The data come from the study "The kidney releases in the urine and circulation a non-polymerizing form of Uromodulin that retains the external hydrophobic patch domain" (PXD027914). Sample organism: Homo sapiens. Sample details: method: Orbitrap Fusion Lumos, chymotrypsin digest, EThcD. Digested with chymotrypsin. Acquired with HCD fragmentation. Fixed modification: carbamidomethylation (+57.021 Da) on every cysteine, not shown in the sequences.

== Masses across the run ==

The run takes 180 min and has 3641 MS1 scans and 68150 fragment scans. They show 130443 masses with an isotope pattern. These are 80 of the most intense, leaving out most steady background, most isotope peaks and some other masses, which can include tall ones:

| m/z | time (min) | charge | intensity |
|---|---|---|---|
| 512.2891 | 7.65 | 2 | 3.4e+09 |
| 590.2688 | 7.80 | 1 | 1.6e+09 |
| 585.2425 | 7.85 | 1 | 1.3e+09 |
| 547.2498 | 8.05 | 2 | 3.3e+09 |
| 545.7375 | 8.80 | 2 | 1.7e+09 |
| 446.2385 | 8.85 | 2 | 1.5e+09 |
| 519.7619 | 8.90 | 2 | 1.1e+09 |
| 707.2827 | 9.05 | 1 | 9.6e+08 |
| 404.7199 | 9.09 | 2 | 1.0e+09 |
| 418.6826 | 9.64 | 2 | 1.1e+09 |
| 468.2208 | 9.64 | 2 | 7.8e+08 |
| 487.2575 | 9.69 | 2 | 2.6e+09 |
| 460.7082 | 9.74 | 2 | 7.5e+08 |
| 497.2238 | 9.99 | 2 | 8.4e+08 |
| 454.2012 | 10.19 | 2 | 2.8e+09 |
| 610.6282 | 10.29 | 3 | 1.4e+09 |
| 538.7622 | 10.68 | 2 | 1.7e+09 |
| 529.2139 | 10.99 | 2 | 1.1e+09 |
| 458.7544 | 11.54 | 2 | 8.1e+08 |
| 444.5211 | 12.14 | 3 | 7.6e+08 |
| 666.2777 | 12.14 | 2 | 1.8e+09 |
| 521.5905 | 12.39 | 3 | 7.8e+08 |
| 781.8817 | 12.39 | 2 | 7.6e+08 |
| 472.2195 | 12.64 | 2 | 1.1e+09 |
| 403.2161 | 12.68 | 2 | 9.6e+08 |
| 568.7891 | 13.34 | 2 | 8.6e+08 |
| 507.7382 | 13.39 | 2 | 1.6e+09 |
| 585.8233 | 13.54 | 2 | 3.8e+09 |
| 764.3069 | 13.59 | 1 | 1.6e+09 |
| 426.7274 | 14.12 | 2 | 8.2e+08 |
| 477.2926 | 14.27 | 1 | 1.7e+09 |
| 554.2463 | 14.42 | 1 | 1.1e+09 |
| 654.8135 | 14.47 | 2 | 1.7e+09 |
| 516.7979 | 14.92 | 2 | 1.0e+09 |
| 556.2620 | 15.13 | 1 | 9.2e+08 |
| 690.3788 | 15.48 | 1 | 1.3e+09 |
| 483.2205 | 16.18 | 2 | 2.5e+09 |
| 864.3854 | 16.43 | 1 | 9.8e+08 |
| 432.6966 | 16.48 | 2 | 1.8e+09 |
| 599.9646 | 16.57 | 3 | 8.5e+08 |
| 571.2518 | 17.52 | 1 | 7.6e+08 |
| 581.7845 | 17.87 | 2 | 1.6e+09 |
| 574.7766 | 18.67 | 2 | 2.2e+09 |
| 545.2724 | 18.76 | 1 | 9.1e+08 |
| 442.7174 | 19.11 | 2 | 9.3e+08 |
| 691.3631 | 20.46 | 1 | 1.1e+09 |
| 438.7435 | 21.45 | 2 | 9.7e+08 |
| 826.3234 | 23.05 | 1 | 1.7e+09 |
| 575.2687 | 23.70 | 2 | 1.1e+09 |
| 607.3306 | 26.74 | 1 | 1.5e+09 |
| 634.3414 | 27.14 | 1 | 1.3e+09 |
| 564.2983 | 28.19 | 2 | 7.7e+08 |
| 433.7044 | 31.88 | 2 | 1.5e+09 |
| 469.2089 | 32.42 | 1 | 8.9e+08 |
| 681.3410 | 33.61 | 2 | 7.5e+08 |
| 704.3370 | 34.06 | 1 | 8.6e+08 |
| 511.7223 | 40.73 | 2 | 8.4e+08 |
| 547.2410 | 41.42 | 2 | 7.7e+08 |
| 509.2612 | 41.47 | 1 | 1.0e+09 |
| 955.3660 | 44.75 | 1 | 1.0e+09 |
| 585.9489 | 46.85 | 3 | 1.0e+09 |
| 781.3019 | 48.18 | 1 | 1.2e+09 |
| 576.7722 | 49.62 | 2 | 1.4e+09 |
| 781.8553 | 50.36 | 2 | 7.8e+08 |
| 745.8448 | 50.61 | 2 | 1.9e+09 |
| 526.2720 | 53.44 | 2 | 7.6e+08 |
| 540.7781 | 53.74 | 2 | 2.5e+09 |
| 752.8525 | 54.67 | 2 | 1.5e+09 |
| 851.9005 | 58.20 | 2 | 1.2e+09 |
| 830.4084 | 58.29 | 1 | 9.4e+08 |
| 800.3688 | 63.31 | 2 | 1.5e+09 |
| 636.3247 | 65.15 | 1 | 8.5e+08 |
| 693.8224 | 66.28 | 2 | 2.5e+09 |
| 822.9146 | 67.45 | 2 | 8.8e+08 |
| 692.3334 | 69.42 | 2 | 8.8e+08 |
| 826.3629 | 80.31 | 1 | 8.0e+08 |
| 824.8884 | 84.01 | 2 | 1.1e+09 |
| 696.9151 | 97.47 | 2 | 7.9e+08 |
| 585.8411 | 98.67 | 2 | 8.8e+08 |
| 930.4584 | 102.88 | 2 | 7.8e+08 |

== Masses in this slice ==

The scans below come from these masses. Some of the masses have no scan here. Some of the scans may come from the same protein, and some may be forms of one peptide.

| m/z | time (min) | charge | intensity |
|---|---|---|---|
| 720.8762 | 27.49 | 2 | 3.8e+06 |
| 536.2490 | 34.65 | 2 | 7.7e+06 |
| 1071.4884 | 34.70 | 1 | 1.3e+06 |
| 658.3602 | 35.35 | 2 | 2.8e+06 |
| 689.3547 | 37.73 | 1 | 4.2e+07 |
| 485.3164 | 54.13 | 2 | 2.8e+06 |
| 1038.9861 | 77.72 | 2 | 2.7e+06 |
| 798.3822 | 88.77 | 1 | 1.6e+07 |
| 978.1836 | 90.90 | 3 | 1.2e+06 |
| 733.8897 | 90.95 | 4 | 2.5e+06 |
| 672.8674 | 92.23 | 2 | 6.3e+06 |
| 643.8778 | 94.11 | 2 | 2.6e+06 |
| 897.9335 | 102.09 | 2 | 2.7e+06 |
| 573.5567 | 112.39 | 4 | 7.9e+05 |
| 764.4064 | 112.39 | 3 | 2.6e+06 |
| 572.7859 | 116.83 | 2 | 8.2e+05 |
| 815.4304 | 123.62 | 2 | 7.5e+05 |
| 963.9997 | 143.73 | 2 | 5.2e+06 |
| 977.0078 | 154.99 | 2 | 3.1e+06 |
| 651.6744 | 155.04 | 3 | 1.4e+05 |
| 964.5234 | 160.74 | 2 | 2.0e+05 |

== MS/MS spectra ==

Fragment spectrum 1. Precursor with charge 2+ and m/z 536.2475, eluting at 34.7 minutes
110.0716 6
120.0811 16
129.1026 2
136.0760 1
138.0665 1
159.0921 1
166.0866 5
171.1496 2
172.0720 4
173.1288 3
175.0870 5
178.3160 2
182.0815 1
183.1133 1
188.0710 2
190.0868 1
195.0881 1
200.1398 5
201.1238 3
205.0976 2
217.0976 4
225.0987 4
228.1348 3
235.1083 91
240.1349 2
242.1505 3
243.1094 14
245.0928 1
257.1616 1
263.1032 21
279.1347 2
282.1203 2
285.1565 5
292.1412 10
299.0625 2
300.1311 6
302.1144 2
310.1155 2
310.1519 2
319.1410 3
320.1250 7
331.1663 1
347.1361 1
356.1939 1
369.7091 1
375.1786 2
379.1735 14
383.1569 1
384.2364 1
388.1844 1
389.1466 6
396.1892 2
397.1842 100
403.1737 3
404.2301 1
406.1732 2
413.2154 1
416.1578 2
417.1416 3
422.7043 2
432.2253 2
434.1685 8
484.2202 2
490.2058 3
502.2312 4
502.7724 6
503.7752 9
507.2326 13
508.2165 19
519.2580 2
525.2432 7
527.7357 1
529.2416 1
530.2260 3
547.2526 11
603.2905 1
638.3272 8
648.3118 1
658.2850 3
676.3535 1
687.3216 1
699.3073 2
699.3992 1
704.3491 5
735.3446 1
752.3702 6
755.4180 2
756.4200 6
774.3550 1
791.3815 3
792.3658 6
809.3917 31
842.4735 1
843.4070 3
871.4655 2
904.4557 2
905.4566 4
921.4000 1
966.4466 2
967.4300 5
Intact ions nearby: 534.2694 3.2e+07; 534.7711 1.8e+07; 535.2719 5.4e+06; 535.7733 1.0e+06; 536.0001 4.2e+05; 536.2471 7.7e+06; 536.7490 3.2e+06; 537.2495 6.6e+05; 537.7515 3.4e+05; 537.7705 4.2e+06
Peptide call: DFGNLQPGHS - 99%
Fragment ions: imm H at 110.0716, imm F at 120.0811, int(GN) at 172.0720, int(GH) at 195.0881, int(NL-CO) at 200.1398, int(FG) at 205.0976, y2-H2O at 225.0987, int(NL) at 228.1348, a2 at 235.1083, int(LQ) at 242.1505, y2 at 243.1094, b2-H2O at 245.0928, b2 at 263.1032, y3-H2O at 282.1203, int(GNL) at 285.1565, int(PGH) at 292.1412, y3 at 300.1311, b3-H2O at 302.1144, int(FGN) at 319.1410, b3 at 320.1250, int(NLQ) at 356.1939, y4-H2O at 379.1735, y4 at 397.1842, a4 at 406.1732, int(GNLQ) at 413.2154, b4-H2O at 416.1578, b4-NH3 at 417.1416, int(FGNL) at 432.2253, b4 at 434.1685, y5-H2O at 507.2326, y5-NH3 at 508.2165, a5 at 519.2580, y5 at 525.2432, prec-NH3++ at 527.7357, b5-H2O at 529.2416, b5-NH3 at 530.2260, b5 at 547.2526, y6 at 638.3272, b6-NH3 at 658.2850, y7-NH3 at 735.3446, y7 at 752.3702, y8-H2O at 791.3815, y8-NH3 at 792.3658, y8 at 809.3917, b9 at 966.4466

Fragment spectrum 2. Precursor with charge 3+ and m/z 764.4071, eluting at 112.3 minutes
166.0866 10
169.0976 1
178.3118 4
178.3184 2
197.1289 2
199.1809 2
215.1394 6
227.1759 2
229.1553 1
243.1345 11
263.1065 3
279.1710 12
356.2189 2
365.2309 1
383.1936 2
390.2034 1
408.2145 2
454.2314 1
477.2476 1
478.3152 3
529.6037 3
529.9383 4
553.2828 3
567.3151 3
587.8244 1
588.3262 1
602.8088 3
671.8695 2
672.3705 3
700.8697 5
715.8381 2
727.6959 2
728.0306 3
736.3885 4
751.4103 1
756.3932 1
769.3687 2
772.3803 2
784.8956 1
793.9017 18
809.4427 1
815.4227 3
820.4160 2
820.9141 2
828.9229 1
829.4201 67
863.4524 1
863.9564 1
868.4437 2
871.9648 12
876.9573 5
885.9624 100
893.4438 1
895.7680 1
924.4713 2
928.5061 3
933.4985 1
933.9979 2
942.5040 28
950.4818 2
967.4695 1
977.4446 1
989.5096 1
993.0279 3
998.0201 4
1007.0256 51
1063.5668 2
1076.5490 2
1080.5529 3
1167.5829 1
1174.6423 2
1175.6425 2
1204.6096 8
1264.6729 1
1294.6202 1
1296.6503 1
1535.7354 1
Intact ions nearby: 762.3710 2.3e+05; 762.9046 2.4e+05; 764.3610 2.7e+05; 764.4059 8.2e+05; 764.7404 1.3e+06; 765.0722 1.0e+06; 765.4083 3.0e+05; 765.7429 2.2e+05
Peptide call: KVHISDASTHQPVADALIEIF - 99%
Fragment ions: y1 at 166.0866, int(PV) at 197.1289, int(LI-CO) at 199.1809, int(IE-CO) at 215.1394, int(LI) at 227.1759, int(IE) at 243.1345, y2 at 279.1710, int(LIE) at 356.2189, b3 at 365.2309, int(PVAD) at 383.1936, y3-H2O at 390.2034, y3 at 408.2145, int(PVADA) at 454.2314, b4 at 478.3152, int(PVADAL) at 567.3151, b11++ at 602.8088, b13++ at 700.8697, b14++ at 736.3885, b7 at 751.4103, b15-H2O++ at 784.8956, b15++ at 793.9017, b16-NH3++ at 820.9141, b16++ at 829.4201, b17-H2O++ at 876.9573, b17++ at 885.9624, b18-H2O++ at 933.4985, b18-NH3++ at 933.9979, b18++ at 942.5040, b19-H2O++ at 998.0201, b19++ at 1007.0256, b20++ at 1063.5668, b10 at 1076.5490, b11 at 1204.6096

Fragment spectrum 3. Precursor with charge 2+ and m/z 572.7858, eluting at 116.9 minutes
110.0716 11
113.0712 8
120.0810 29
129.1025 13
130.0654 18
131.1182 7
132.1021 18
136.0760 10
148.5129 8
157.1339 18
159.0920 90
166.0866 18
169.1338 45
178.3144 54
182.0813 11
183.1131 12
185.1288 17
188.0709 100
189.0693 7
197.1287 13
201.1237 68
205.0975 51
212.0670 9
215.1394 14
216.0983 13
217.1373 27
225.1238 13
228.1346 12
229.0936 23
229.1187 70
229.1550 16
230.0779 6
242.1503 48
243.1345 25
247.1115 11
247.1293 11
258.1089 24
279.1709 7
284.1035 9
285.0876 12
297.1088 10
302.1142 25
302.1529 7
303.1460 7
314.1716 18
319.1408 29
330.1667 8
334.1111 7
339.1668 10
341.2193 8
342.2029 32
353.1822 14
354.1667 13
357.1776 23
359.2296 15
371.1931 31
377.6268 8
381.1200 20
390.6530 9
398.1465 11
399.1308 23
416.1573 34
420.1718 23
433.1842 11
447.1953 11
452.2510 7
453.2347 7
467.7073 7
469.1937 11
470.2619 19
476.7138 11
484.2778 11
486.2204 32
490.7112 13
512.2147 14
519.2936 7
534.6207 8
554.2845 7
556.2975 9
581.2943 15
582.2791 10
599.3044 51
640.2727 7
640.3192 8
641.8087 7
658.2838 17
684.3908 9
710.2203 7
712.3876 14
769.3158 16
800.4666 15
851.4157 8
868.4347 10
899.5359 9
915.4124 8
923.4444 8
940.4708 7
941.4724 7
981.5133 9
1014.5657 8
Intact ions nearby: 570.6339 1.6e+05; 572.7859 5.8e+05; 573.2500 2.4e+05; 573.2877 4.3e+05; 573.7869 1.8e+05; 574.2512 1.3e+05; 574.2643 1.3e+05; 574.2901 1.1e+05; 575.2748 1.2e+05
Peptide call: LDLQEINNW - 99%
Fragment ions: imm W at 159.0920, a2 at 201.1237, y1 at 205.0975, b2 at 229.1187, y2-NH3 at 302.1142, y2 at 319.1408, b3 at 342.2029, int(LQE-H2O) at 353.1822, int(DLQ) at 357.1776, int(LQE) at 371.1931, y3-NH3 at 416.1573, y3 at 433.1842, b4-H2O at 452.2510, b4-NH3 at 453.2347, b4 at 470.2619, int(LQEI) at 484.2778, int(DLQE) at 486.2204, b5-H2O at 581.2943, b5-NH3 at 582.2791, b5 at 599.3044, y5-NH3 at 658.2838, a6 at 684.3908, b6 at 712.3876, b8-NH3 at 923.4444, b8 at 940.4708, b8 M+1 at 941.4724

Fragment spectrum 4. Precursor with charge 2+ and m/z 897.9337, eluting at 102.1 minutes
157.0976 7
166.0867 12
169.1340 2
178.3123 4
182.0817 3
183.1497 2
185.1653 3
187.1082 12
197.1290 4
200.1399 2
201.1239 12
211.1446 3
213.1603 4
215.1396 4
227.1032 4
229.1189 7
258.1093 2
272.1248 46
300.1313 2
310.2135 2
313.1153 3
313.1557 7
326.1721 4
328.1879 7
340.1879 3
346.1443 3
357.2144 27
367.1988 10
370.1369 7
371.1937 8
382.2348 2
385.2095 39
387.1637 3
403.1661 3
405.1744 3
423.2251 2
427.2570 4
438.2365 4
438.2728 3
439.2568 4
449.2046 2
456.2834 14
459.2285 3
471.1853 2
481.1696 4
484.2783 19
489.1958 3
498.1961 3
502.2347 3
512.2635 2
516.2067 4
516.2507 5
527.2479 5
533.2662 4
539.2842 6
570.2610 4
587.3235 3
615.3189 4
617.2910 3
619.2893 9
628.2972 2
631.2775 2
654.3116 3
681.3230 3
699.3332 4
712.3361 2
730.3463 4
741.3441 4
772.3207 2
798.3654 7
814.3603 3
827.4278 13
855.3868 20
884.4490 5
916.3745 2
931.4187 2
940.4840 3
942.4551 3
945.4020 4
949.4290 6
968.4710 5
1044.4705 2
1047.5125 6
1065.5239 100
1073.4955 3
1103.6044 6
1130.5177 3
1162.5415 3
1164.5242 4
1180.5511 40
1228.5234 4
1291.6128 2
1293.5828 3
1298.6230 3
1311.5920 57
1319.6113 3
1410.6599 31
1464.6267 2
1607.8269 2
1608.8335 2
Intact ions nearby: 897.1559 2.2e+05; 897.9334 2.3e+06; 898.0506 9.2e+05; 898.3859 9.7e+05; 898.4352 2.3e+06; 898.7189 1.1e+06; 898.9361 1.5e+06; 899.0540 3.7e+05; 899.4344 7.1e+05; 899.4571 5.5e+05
Peptide call: GVDIVMDPLGGSDTAKGY - 99%
Fragment ions: b2 at 157.0976, y1 at 182.0817, int(PL-CO) at 183.1497, int(IV-CO) at 185.1653, int(AK) at 200.1399, int(DI-CO) at 201.1239, int(PL) at 211.1446, int(IV) at 213.1603, int(DI) at 229.1189, b3 at 272.1248, int(DPL) at 326.1721, int(VDI) at 328.1879, int(VMD) at 346.1443, a4 at 357.2144, y3 at 367.1988, b4 at 385.2095, int(VDIV) at 427.2570, y4 at 438.2365, a5 at 456.2834, int(DIVM) at 459.2285, b5 at 484.2783, int(PLGGSD) at 527.2479, y11++ at 533.2662, y5 at 539.2842, a6 at 587.3235, b6 at 615.3189, y6 at 654.3116, b7-H2O at 712.3361, b7 at 730.3463, y7 at 741.3441, y8 at 798.3654, y9 at 855.3868, b9 at 940.4840, y10 at 968.4710, y11-H2O at 1047.5125, y11 at 1065.5239, y12-H2O at 1162.5415, y12 at 1180.5511, y13-H2O at 1293.5828, y13 at 1311.5920, y14 at 1410.6599

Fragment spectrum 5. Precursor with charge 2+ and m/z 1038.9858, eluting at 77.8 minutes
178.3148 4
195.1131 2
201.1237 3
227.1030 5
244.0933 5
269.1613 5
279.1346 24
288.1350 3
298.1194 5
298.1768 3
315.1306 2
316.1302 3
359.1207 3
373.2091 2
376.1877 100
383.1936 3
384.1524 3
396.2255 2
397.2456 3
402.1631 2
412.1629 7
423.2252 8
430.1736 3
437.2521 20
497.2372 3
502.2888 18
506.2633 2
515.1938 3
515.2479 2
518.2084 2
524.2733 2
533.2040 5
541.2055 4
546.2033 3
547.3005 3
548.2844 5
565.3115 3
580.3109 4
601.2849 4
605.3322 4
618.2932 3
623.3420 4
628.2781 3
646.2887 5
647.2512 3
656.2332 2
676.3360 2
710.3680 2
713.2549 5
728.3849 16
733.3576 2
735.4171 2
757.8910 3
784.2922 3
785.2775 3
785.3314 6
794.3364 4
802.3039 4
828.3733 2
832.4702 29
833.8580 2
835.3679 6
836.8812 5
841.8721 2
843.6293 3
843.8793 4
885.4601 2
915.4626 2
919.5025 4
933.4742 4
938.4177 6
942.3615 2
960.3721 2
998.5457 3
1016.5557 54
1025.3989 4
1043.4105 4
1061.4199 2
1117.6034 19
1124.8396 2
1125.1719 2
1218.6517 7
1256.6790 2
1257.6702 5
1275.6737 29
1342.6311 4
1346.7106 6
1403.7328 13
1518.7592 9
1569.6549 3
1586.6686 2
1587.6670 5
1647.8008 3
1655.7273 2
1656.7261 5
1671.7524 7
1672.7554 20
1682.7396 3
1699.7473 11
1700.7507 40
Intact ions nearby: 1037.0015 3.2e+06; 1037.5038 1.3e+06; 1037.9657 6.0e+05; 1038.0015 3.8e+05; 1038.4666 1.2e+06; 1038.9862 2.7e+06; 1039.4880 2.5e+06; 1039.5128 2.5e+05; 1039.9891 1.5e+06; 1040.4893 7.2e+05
Peptide call: EWNEDGAGTTPSPGLQPAHL - 99%
Fragment ions: int(DGA) at 244.0933, y2 at 269.1613, a2 at 288.1350, b2-H2O at 298.1194, b2 at 316.1302, int(NED) at 359.1207, int(TPSP) at 383.1936, int(PGLQ) at 396.2255, b3-H2O at 412.1629, b3 at 430.1736, y4 at 437.2521, b4-H2O at 541.2055, y5-NH3 at 548.2844, y5 at 565.3115, int(PSPGLQ) at 580.3109, b5-H2O at 656.2332, b6-H2O at 713.2549, y7 at 735.4171, b7-H2O at 784.2922, b7-NH3 at 785.2775, b7 at 802.3039, y8 at 832.4702, y9 at 919.5025, b9-H2O at 942.3615, b9 at 960.3721, y10-H2O at 998.5457, y10 at 1016.5557, b10-H2O at 1043.4105, b10 at 1061.4199, y11 at 1117.6034, y12 at 1218.6517, y13-H2O at 1257.6702, y13 at 1275.6737, y14 at 1346.7106, y15 at 1403.7328, y16 at 1518.7592, y17 at 1647.8008

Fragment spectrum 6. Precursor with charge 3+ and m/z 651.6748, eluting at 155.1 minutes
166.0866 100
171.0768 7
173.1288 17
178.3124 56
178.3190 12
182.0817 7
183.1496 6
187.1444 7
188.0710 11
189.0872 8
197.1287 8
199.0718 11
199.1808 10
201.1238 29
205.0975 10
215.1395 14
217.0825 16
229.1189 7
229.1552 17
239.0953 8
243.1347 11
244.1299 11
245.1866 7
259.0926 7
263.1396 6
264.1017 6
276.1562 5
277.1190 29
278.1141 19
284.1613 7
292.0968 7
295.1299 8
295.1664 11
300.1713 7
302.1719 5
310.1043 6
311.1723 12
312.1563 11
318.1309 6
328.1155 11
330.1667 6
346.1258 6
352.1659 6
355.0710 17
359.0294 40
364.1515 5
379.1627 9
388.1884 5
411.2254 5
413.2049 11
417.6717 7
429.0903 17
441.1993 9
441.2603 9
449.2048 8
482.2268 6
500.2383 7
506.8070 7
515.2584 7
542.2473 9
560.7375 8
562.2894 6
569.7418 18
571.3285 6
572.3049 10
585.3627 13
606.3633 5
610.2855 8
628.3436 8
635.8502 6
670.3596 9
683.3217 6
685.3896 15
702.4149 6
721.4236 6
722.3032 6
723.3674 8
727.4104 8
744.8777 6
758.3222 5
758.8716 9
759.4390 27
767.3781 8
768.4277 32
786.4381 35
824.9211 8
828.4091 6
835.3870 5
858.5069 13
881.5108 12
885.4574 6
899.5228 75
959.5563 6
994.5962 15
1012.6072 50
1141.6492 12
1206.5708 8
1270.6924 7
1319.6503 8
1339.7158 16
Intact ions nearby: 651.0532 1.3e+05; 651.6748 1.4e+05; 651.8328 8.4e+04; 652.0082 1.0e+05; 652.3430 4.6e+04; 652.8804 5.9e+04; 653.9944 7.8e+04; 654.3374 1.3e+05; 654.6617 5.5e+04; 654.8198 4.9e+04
Peptide call: KVTQN[Deamidated]LTLIEESLTSEF - 90% or KVTQ[Deamidated]NLTLIEESLTSEF - 10%
The peaks do not settle the modification site.
Fragment ions (first sequence): y1 at 166.0866, y2-H2O at 277.1190, int(SLT-H2O) at 284.1613, y2 at 295.1299, int(SLT) at 302.1719, int(N[Deamidated]LT-H2O) at 312.1563, int(TSE) at 318.1309, int(EES-H2O) at 328.1155, int(N[Deamidated]LT) at 330.1667, int(EES) at 346.1258, y3-H2O at 364.1515, b8-H2O++ at 441.2603, b9++ at 506.8070, b10++ at 571.3285, b5 at 572.3049, b11++ at 635.8502, b12-H2O++ at 670.3596, y6 at 683.3217, b6 at 685.3896, b7-H2O at 768.4277, b7 at 786.4381, b8-H2O at 881.5108, b16-H2O++ at 885.4574, b8 at 899.5228, b9-H2O at 994.5962, b9 at 1012.6072, b10 at 1141.6492, b11 at 1270.6924, b12-H2O at 1339.7158

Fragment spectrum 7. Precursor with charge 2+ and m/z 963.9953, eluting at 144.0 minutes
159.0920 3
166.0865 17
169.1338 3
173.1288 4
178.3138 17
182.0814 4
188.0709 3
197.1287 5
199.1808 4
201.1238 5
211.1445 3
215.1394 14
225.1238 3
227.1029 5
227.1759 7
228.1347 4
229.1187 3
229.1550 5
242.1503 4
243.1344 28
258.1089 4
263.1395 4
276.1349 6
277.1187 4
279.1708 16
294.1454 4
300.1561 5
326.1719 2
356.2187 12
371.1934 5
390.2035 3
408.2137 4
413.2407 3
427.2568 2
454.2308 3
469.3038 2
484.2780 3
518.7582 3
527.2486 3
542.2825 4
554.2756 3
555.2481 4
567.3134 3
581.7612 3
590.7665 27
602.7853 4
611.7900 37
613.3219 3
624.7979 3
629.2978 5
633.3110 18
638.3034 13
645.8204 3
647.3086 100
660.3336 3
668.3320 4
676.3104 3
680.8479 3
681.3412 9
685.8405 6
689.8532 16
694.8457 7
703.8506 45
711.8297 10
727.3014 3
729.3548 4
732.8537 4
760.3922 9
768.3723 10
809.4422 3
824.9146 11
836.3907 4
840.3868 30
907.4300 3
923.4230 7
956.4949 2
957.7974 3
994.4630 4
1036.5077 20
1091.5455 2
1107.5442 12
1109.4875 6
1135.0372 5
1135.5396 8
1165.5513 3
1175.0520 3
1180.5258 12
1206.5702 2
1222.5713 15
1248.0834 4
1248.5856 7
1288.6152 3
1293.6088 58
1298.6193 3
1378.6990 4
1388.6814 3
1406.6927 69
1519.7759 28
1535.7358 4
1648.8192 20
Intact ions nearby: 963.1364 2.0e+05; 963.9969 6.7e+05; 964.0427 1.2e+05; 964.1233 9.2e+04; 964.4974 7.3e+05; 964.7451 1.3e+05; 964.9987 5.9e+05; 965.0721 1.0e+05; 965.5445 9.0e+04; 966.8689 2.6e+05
Relative to scan 2, this peptide measures about 364.22 Da lighter. Recurring here: scan 2's y1, y2 and y3. Moved by the same mass, divided by the ion's charge: that scan's b11 to 840.3868 (b8 here), b13++ to 518.7582 (b10++ here), b14++ to 554.2756 (b11++ here), b15++ to 611.7900 (b12++ here), b16++ to 647.3086 (b13++ here).
Peptide call: ISDASTHQPVADALIEIF - 99%
Fragment ions: y1 at 166.0865, int(PV-CO) at 169.1338, a2 at 173.1288, int(PV) at 197.1287, int(LI-CO) at 199.1808, b2 at 201.1238, int(IE-CO) at 215.1394, int(IE-H2O) at 225.1238, int(LI) at 227.1759, int(IE) at 243.1344, int(ADA) at 258.1089, y2 at 279.1708, int(DAL) at 300.1561, int(LIE) at 356.2187, int(ADAL) at 371.1934, y3-H2O at 390.2035, y3 at 408.2137, int(DALI) at 413.2407, int(ALIE) at 427.2568, int(PVADA) at 454.2308, int(LIEI) at 469.3038, b10++ at 518.7582, b11++ at 554.2756, int(PVADAL) at 567.3134, b12-H2O++ at 602.7853, b12++ at 611.7900, b13-H2O++ at 638.3034, b13++ at 647.3086, b14-H2O++ at 694.8457, b14++ at 703.8506, b15++ at 760.3922, b16++ at 824.9146, b8 at 840.3868, b10 at 1036.5077, b11 at 1107.5442, b12 at 1222.5713, b13 at 1293.6088, a14 at 1378.6990, b14-H2O at 1388.6814, b14 at 1406.6927, b15 at 1519.7759, b16 at 1648.8192

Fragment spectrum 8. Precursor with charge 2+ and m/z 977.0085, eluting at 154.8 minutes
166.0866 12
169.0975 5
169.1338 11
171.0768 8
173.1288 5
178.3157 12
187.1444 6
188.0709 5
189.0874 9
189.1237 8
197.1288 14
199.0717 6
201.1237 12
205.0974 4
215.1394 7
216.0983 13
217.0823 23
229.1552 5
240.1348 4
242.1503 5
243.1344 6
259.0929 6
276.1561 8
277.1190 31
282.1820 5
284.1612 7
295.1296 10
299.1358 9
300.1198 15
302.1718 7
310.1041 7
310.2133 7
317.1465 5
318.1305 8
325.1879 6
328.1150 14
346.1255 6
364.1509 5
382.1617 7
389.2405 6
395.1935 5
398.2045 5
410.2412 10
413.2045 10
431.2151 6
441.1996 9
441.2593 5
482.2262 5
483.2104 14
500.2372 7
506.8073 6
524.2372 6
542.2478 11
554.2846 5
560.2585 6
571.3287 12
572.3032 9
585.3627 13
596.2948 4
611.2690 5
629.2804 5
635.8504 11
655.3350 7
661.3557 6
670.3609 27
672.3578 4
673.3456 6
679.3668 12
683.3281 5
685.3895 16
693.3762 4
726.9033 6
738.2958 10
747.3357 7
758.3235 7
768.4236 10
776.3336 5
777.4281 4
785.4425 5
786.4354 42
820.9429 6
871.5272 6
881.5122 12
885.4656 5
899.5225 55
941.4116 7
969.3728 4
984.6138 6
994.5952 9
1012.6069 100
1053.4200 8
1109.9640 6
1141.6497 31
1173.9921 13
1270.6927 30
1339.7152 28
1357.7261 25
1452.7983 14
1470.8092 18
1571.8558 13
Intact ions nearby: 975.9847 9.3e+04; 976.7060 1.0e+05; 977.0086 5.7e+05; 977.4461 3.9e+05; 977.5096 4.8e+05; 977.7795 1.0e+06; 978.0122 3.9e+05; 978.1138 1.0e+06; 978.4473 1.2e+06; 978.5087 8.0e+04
The same neutral mass as scan 6, at another charge and at about the same time. The peaks in common include scan 6's b9++, b10, b10++, b11, b11++, y1, y2 and y6.
Peptide call: KVTQN[Deamidated]LTLIEESLTSEF - 85% or KVTQ[Deamidated]NLTLIEESLTSEF - 5%
The peaks do not settle the modification site.
Fragment ions (first sequence): y1 at 166.0866, int(TS-H2O) at 171.0768, int(VT-CO) at 173.1288, int(LT-CO) at 187.1444, int(TS) at 189.0874, int(LT-H2O) at 197.1288, int(ES-H2O) at 199.0717, int(VT) at 201.1237, int(LT) at 215.1394, int(ES) at 217.0823, int(IE) at 243.1344, int(EE) at 259.0929, y2-H2O at 277.1190, int(SLT-H2O) at 284.1612, y2 at 295.1296, int(TSE-H2O) at 300.1198, int(SLT) at 302.1718, int(TSE) at 318.1305, int(EES-H2O) at 328.1150, int(EES) at 346.1255, y3-H2O at 364.1509, y3 at 382.1617, int(ESLT) at 431.2151, b8-H2O++ at 441.2593, y4 at 483.2104, b9++ at 506.8073, b10++ at 571.3287, b5 at 572.3032, y5 at 596.2948, b11++ at 635.8504, b12-H2O++ at 670.3609, b12++ at 679.3668, y6 at 683.3281, b6 at 685.3895, b13-H2O++ at 726.9033, b7-H2O at 768.4236, b14-H2O++ at 777.4281, b7 at 786.4354, b15-H2O++ at 820.9429, a8 at 871.5272, b8-H2O at 881.5122, b16-H2O++ at 885.4656, b8 at 899.5225, y8 at 941.4116, a9 at 984.6138, b9-H2O at 994.5952, b9 at 1012.6069, b10 at 1141.6497, b11 at 1270.6927, b12-H2O at 1339.7152, b12 at 1357.7261, b13-H2O at 1452.7983, b13 at 1470.8092, b14 at 1571.8558

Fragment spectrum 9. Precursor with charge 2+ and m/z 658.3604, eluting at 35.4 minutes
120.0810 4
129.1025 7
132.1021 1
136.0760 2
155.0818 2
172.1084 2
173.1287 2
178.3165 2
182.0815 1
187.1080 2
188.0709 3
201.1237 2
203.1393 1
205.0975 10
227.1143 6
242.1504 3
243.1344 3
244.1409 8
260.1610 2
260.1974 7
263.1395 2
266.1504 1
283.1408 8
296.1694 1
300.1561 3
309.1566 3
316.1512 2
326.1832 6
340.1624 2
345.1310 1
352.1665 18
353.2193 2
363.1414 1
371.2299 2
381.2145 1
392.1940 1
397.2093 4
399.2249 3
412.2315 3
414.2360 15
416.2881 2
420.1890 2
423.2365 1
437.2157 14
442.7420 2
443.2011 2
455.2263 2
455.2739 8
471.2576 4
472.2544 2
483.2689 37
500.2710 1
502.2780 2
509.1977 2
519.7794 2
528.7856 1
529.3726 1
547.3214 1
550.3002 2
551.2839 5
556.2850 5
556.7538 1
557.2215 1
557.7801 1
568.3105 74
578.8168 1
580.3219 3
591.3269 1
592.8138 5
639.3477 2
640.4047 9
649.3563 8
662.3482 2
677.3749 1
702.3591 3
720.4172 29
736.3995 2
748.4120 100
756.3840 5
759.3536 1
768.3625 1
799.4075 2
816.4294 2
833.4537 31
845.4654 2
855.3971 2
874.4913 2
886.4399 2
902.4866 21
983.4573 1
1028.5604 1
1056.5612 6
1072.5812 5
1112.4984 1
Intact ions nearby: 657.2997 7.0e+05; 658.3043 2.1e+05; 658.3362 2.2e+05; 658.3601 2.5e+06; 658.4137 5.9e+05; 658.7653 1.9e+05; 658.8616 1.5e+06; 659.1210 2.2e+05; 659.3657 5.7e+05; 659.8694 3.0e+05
Peptide call: SRPAAPPAPGPGQL - 99%
Fragment ions: y1 at 132.1021, int(PG) at 155.0818, b2-NH3 at 227.1143, y2-H2O at 242.1504, y2-NH3 at 243.1344, b2 at 244.1409, y2 at 260.1610, int(APP) at 266.1504, int(PGQ) at 283.1408, y3-NH3 at 300.1561, int(PGPG) at 309.1566, int(GPGQ) at 340.1624, y4-NH3 at 397.2093, b4 at 412.2315, y4 at 414.2360, b9++ at 423.2365, int(PGPGQ) at 437.2157, b10-H2O++ at 442.7420, a5 at 455.2739, y5 at 471.2576, b5 at 483.2689, b11++ at 500.2710, b12-H2O++ at 519.7794, b12++ at 528.7856, y6-NH3 at 551.2839, y6 at 568.3105, b6 at 580.3219, b13++ at 592.8138, y7 at 639.3477, prec-H2O++ at 649.3563, b7 at 677.3749, a8 at 720.4172, y8 at 736.3995, b8 at 748.4120, y9-NH3 at 816.4294, y9 at 833.4537, b9 at 845.4654, a10 at 874.4913, b10 at 902.4866, a12 at 1028.5604, b12 at 1056.5612, y12 at 1072.5812

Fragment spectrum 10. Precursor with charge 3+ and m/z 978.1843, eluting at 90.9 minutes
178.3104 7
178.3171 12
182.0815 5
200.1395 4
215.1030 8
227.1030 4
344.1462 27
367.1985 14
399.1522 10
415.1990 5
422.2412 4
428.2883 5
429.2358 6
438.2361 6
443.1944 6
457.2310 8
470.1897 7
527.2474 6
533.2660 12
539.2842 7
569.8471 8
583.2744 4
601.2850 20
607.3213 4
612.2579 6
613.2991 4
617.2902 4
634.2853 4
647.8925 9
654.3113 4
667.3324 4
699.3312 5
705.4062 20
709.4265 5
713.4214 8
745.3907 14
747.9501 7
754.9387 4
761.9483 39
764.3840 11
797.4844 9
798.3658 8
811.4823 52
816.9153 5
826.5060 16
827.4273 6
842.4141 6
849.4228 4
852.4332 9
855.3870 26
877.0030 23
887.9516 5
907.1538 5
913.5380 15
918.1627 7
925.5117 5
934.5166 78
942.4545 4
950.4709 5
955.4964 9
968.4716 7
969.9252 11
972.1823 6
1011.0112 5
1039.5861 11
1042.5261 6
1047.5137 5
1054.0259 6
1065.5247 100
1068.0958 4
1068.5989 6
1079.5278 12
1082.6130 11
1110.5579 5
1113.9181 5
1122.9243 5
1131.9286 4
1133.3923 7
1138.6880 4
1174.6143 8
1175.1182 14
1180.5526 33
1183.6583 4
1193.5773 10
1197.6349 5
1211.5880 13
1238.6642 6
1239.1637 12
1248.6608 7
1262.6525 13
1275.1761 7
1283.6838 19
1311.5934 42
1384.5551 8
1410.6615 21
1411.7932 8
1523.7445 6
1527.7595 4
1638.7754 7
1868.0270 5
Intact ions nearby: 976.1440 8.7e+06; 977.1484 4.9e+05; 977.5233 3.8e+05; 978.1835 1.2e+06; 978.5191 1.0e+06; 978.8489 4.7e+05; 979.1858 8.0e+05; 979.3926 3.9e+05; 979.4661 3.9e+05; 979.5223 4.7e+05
Compared with scan 4, the neutral mass is about 1137.68 Da heavier. Shared peaks include scan 4's y8, y9, y10, y11, y11++, y12, y13 and y14. Moved by the same mass: that scan's b7 to 1868.0270 (b17 here).
Peptide call: VDEIKKISPKGVDIVMDPLGGSDTAKGY - 99%
Fragment ions: y1 at 182.0815, int(AK) at 200.1395, b2 at 215.1030, b3 at 344.1462, y3 at 367.1985, a4 at 429.2358, y4 at 438.2361, int(VMDP) at 443.1944, b4 at 457.2310, int(PLGGSD) at 527.2474, y11++ at 533.2660, y5 at 539.2842, b10++ at 569.8471, b12++ at 647.8925, y6 at 654.3113, b13++ at 705.4062, b6 at 713.4214, b14++ at 761.9483, y8 at 798.3658, b15++ at 811.4823, b7 at 826.5060, y9 at 855.3870, b16++ at 877.0030, b8 at 913.5380, b17-H2O++ at 925.5117, b17++ at 934.5166, y10 at 968.4716, prec-H2O+++ at 972.1823, b19++ at 1039.5861, y11-H2O at 1047.5137, y21++ at 1054.0259, y11 at 1065.5247, b20++ at 1068.0958, b20++ M+1 at 1068.5989, y22++ at 1110.5579, b10 at 1138.6880, y23++ at 1174.6143, y23++ M+1 at 1175.1182, y12 at 1180.5526, b23++ at 1197.6349, y24++ at 1238.6642, b24-H2O++ at 1239.1637, b25-NH3++ at 1275.1761, b25++ at 1283.6838, y13 at 1311.5934, y14 at 1410.6615, y15 at 1523.7445, y16 at 1638.7754, b17 at 1868.0270

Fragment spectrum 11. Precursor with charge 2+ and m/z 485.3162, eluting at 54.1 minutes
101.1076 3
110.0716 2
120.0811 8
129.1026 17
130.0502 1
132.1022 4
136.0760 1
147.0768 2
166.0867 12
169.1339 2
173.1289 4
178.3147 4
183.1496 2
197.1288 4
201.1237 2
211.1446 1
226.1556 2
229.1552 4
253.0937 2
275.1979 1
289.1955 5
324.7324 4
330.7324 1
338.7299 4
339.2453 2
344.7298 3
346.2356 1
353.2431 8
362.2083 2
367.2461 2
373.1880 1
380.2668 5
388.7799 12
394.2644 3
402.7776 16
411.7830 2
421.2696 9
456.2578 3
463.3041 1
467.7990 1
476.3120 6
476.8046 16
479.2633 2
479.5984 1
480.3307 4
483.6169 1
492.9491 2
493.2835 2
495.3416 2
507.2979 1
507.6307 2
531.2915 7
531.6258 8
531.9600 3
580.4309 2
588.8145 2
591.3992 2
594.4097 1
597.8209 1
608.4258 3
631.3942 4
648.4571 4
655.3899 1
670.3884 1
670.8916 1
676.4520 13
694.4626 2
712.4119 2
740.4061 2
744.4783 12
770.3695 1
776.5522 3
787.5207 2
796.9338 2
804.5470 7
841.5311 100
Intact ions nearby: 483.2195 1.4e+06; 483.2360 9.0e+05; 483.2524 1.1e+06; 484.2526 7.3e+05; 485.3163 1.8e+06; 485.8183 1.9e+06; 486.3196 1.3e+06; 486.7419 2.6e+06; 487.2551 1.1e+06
Peptide call: KPIRLPVF - 99%
Fragment ions: a1 at 101.1076, imm F at 120.0811, y1 at 166.0867, int(PV-CO) at 169.1339, int(PI-CO) at 183.1496, int(PV) at 197.1288, int(PI) at 211.1446, b2 at 226.1556, b6-NH3++ at 344.7298, b6++ at 353.2431, y3 at 362.2083, int(PIR) at 367.2461, b7-NH3++ at 394.2644, b7++ at 402.7776, y7++ at 421.2696, prec-H2O++ at 476.3120, prec-NH3++ at 476.8046, int(PIRL) at 480.3307, b4 at 495.3416, a5 at 580.4309, b5-NH3 at 591.3992, b5 at 608.4258, y5 at 631.3942, int(PIRLPV) at 676.4520, y6 at 744.4783, a7 at 776.5522, b7-NH3 at 787.5207, b7 at 804.5470, y7 at 841.5311

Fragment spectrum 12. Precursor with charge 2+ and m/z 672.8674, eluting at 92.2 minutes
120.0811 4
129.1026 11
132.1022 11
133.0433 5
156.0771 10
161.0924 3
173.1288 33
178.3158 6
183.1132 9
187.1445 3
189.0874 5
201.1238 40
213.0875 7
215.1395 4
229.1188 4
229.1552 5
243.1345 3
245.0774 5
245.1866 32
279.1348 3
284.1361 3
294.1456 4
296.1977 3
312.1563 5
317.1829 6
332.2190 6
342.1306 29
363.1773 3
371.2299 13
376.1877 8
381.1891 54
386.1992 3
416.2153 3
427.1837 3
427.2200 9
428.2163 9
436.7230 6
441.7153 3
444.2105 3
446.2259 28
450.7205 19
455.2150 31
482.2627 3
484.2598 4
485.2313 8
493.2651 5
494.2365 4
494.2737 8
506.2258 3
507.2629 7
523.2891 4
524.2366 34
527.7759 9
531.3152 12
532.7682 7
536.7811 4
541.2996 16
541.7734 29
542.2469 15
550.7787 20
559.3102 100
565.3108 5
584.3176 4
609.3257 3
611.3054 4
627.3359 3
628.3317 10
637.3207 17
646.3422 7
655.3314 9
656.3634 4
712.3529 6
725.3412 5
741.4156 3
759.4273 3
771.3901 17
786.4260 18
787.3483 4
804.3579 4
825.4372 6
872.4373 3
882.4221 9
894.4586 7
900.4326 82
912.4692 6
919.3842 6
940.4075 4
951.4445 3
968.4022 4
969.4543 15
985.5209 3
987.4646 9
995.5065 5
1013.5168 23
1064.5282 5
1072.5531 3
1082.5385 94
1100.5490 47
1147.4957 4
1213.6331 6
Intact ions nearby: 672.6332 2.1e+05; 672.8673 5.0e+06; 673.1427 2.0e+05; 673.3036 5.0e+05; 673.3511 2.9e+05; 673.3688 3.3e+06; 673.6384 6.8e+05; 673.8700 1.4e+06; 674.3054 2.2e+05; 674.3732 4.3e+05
Peptide call: STKEIPDEISIL - 99%
Fragment ions: y1 at 132.1022, a2 at 161.0924, int(IS-CO) at 173.1288, int(IS-H2O) at 183.1132, b2 at 189.0874, int(IS) at 201.1238, int(PD) at 213.0875, int(EI-CO) at 215.1395, int(EI) at 243.1345, int(DE) at 245.0774, y2 at 245.1866, b3 at 317.1829, y3 at 332.2190, int(PDE) at 342.1306, int(KEI) at 371.2299, b7++ at 386.1992, b4-H2O at 428.2163, b8-H2O++ at 441.7153, b4 at 446.2259, b8++ at 450.7205, int(EIPD) at 455.2150, b9++ at 507.2629, a5 at 531.3152, b5-H2O at 541.2996, b10-H2O++ at 541.7734, int(PDEIS) at 542.2469, b10++ at 550.7787, b5 at 559.3102, int(PDEISI) at 655.3314, b6 at 656.3634, b7 at 771.3901, y7 at 786.4260, a8 at 872.4373, b8-H2O at 882.4221, b8 at 900.4326, a9 at 985.5209, b9-H2O at 995.5065, b9 at 1013.5168, a10 at 1072.5531, b10-H2O at 1082.5385, b10 at 1100.5490, b11 at 1213.6331

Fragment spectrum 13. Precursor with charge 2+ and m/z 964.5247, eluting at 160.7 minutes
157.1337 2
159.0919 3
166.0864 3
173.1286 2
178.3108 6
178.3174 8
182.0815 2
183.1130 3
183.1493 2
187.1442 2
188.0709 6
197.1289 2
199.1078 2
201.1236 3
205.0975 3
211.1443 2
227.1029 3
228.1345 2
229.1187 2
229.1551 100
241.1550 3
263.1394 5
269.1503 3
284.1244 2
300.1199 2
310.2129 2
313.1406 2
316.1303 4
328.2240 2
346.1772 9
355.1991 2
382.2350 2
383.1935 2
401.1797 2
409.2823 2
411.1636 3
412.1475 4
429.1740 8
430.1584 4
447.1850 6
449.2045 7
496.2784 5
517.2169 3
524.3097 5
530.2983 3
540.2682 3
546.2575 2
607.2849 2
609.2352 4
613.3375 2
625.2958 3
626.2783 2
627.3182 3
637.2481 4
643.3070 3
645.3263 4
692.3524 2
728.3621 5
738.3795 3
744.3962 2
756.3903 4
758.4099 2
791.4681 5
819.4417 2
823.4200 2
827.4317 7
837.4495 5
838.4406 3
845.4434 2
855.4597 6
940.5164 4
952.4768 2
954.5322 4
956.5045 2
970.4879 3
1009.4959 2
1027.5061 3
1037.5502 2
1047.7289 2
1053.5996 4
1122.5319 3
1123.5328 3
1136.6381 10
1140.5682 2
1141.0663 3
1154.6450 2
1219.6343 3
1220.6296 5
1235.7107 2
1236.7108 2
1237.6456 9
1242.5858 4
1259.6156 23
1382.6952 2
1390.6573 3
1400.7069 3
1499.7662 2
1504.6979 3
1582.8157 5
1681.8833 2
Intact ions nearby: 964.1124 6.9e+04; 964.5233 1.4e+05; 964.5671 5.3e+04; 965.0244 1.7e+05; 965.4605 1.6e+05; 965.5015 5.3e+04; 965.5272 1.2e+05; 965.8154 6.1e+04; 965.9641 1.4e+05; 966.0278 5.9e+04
Peptide call: SSNGTPVLVDGPIYVTVPL - 99%
Fragment ions: int(VT-CO) at 173.1286, int(VT-H2O) at 183.1130, int(PV) at 197.1289, int(TP) at 199.1078, int(VT) at 201.1236, y2-H2O at 211.1443, y2 at 229.1551, int(YV) at 263.1394, y3-H2O at 310.2129, y3 at 328.2240, int(GTPV) at 355.1991, int(DGPI) at 383.1935, int(PVLV) at 409.2823, b5-H2O at 429.1740, b5-NH3 at 430.1584, b5 at 447.1850, int(PVLVD) at 524.3097, b7-H2O at 625.2958, b7-NH3 at 626.2783, b7 at 643.3070, b8-H2O at 738.3795, b8 at 756.3903, b9-H2O at 837.4495, b9-NH3 at 838.4406, b9 at 855.4597, b10-H2O at 952.4768, b10 at 970.4879, b11-H2O at 1009.4959, b11 at 1027.5061, y11-H2O at 1154.6450, b13-H2O at 1219.6343, b13-NH3 at 1220.6296, b13 at 1237.6456, b14-H2O at 1382.6952, b14 at 1400.7069, b15 at 1499.7662, b16-H2O at 1582.8157, b17-H2O at 1681.8833

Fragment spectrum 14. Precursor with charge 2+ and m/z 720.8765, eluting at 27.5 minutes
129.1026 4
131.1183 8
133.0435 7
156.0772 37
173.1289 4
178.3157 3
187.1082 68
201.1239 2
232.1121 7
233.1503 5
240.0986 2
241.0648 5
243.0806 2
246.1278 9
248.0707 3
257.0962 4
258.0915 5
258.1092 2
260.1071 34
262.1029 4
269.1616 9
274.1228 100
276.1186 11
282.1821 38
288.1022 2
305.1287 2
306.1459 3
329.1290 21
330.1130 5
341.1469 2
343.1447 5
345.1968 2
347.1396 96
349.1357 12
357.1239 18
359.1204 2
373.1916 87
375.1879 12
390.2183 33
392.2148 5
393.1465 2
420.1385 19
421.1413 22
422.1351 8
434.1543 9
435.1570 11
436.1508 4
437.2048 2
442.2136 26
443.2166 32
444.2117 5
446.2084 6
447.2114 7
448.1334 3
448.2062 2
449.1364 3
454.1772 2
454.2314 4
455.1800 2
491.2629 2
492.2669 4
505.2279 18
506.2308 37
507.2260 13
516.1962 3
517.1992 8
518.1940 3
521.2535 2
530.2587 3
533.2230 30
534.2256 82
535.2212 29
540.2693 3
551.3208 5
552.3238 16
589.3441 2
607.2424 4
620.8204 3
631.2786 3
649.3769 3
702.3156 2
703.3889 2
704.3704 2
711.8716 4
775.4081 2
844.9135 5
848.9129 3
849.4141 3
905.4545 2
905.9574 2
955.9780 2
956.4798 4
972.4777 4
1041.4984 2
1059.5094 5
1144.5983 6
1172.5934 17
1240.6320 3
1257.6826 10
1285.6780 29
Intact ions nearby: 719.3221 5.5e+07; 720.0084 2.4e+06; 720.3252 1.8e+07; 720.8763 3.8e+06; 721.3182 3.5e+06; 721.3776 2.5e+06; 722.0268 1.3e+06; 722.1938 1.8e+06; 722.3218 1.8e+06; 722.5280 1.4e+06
Peptide call: SLGAEQRTESIIH - 65%
Fragment ions: y1 at 156.0772, a2 at 173.1289, b2 at 201.1239, y2 at 269.1616, y8++ at 492.2669, b10-H2O++ at 521.2535, b10++ at 530.2587, y11++ at 620.8204, prec-H2O++ at 711.8716, b9 at 972.4777, b10-H2O at 1041.4984, b10 at 1059.5094, a11 at 1144.5983, b11 at 1172.5934, y11 at 1240.6320, a12 at 1257.6826, b12 at 1285.6780

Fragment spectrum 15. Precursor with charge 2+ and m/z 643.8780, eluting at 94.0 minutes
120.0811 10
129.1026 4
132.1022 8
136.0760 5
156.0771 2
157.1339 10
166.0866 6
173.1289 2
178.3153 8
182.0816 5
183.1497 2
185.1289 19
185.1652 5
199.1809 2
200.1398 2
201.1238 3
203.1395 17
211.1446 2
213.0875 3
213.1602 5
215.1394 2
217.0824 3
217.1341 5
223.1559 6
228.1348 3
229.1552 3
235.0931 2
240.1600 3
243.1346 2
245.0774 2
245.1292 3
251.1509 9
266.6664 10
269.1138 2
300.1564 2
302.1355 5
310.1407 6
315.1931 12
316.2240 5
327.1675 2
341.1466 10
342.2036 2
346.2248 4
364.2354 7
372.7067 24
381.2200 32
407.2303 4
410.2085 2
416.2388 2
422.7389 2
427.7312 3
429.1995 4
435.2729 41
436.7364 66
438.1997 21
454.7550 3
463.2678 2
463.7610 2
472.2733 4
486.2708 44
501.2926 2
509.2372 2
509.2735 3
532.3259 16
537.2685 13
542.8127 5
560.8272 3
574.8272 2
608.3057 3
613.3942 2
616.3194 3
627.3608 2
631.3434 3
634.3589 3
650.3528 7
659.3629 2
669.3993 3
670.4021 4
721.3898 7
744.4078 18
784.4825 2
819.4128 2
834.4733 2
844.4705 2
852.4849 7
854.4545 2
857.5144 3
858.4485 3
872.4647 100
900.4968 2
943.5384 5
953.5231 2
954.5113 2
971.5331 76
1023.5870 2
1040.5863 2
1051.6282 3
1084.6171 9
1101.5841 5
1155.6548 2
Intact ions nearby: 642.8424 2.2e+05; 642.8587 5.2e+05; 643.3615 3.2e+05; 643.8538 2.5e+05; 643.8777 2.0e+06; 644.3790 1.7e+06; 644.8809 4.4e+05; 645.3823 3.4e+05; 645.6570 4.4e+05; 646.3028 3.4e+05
Peptide call: HIIAPPDQVIAL - 99%
Fragment ions: y1 at 132.1022, y2-H2O at 185.1289, int(VI-CO) at 185.1652, int(QV-CO) at 200.1398, y2 at 203.1395, int(PD) at 213.0875, int(VI) at 213.1602, a2 at 223.1559, int(QV) at 228.1348, b2 at 251.1509, int(PPD) at 310.1407, b6++ at 315.1931, y3 at 316.2240, int(PDQ) at 341.1466, b3-H2O at 346.2248, b3 at 364.2354, b7++ at 372.7067, b8-H2O++ at 427.7312, b4 at 435.2729, b8++ at 436.7364, int(PPDQ) at 438.1997, b9++ at 486.2708, b5 at 532.3259, int(PPDQV) at 537.2685, b10++ at 542.8127, int(PPDQVI) at 650.3528, b7 at 744.4078, y8-H2O at 834.4733, a8 at 844.4705, y8 at 852.4849, b8-H2O at 854.4545, b8 at 872.4647, a9 at 943.5384, b9-H2O at 953.5231, b9-NH3 at 954.5113, b9 at 971.5331, b10 at 1084.6171, b11 at 1155.6548

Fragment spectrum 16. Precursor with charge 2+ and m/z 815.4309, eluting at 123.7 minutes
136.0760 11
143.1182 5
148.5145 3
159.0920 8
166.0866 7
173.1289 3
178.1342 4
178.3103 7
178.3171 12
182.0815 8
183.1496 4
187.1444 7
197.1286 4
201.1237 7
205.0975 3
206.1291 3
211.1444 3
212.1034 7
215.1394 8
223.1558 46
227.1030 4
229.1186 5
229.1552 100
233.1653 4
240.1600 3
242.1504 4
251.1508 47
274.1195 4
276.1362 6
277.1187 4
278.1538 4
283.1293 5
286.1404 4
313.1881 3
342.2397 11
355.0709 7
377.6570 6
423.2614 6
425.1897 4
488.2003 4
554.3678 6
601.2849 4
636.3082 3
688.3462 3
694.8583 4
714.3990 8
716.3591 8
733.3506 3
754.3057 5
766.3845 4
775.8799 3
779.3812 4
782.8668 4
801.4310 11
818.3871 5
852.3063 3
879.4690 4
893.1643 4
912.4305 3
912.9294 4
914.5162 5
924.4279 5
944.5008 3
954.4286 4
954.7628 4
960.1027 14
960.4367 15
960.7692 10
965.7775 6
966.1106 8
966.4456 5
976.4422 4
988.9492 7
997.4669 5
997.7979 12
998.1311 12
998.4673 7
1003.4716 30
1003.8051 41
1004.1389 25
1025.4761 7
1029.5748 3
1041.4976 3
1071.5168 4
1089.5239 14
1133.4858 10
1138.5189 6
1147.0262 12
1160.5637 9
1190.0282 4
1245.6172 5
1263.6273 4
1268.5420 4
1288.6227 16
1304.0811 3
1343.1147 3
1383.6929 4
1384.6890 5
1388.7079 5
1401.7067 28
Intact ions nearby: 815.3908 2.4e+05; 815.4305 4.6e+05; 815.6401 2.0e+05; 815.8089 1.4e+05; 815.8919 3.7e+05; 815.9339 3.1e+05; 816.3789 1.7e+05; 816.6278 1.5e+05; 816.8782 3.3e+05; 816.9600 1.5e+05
Peptide call: GLDSDLSCKIAQLPL - 99%
Fragment ions: a2 at 143.1182, y2-H2O at 211.1444, y2 at 229.1552, b3 at 286.1404, int(IAQ) at 313.1881, y3 at 342.2397, b5 at 488.2003, b6 at 601.2849, b12-NH3++ at 636.3082, b9 at 976.4422, y9 at 1029.5748, b10-H2O at 1071.5168, b10 at 1089.5239, b11 at 1160.5637, b12 at 1288.6227, b13-H2O at 1383.6929, b13-NH3 at 1384.6890, b13 at 1401.7067

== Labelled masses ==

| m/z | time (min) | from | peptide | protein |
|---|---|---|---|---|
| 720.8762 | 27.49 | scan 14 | SLGAEQRTESIIH (uncertain) | SERPINF1, if the peptide is right |
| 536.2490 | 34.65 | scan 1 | DFGNLQPGHS | VAT1 |
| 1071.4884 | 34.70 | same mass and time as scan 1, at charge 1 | DFGNLQPGHS | VAT1 |
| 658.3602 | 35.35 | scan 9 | SRPAAPPAPGPGQL | VAT1 |
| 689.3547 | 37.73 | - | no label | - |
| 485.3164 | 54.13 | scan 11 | KPIRLPVF | FAM171A1 |
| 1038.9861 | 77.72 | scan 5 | EWNEDGAGTTPSPGLQPAHL | SERPINF1 |
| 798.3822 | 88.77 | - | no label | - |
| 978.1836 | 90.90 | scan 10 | VDEIKKISPKGVDIVMDPLGGSDTAKGY | VAT1 |
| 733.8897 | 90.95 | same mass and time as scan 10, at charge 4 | VDEIKKISPKGVDIVMDPLGGSDTAKGY | VAT1 |
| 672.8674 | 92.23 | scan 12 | STKEIPDEISIL | SERPINF1 |
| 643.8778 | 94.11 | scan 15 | HIIAPPDQVIAL | PCOLCE |
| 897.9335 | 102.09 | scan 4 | GVDIVMDPLGGSDTAKGY | VAT1 |
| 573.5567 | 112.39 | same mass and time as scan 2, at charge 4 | KVHISDASTHQPVADALIEIF | FAM171A1 |
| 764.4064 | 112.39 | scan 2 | KVHISDASTHQPVADALIEIF | FAM171A1 |
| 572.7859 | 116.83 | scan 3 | LDLQEINNW | SERPINF1 |
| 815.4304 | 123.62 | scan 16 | GLDSDLSCKIAQLPL | SERPINF1 |
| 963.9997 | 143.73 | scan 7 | ISDASTHQPVADALIEIF | FAM171A1 |
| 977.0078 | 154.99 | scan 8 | KVTQN[Deamidated]LTLIEESLTSEF (site uncertain) | SERPINF1 |
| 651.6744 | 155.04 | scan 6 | KVTQN[Deamidated]LTLIEESLTSEF (site uncertain) | SERPINF1 |
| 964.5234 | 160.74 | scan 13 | SSNGTPVLVDGPIYVTVPL | FAM171A1 |

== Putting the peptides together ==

- Scans 1, 4, 9 and 10: 4 peptides of Synaptic vesicle membrane protein VAT-1 homolog (VAT1, Q99536). These scans cover residues 66-79, 182-191 and 246-273 of its 393 residues.
- Scans 2, 7, 11 and 13: 4 peptides of Protein FAM171A1 (FAM171A1, Q5VUB5). These scans cover residues 37-57, 103-110 and 212-230 of its 890 residues.
- Scans 3, 5, 6, 8, 12 and 16: 5 peptides of Pigment epithelium-derived factor (SERPINF1, P36955). These scans cover residues 175-183, 195-206, 254-268, 281-297 and 363-382 of its 418 residues. Scan 14 may belong here too.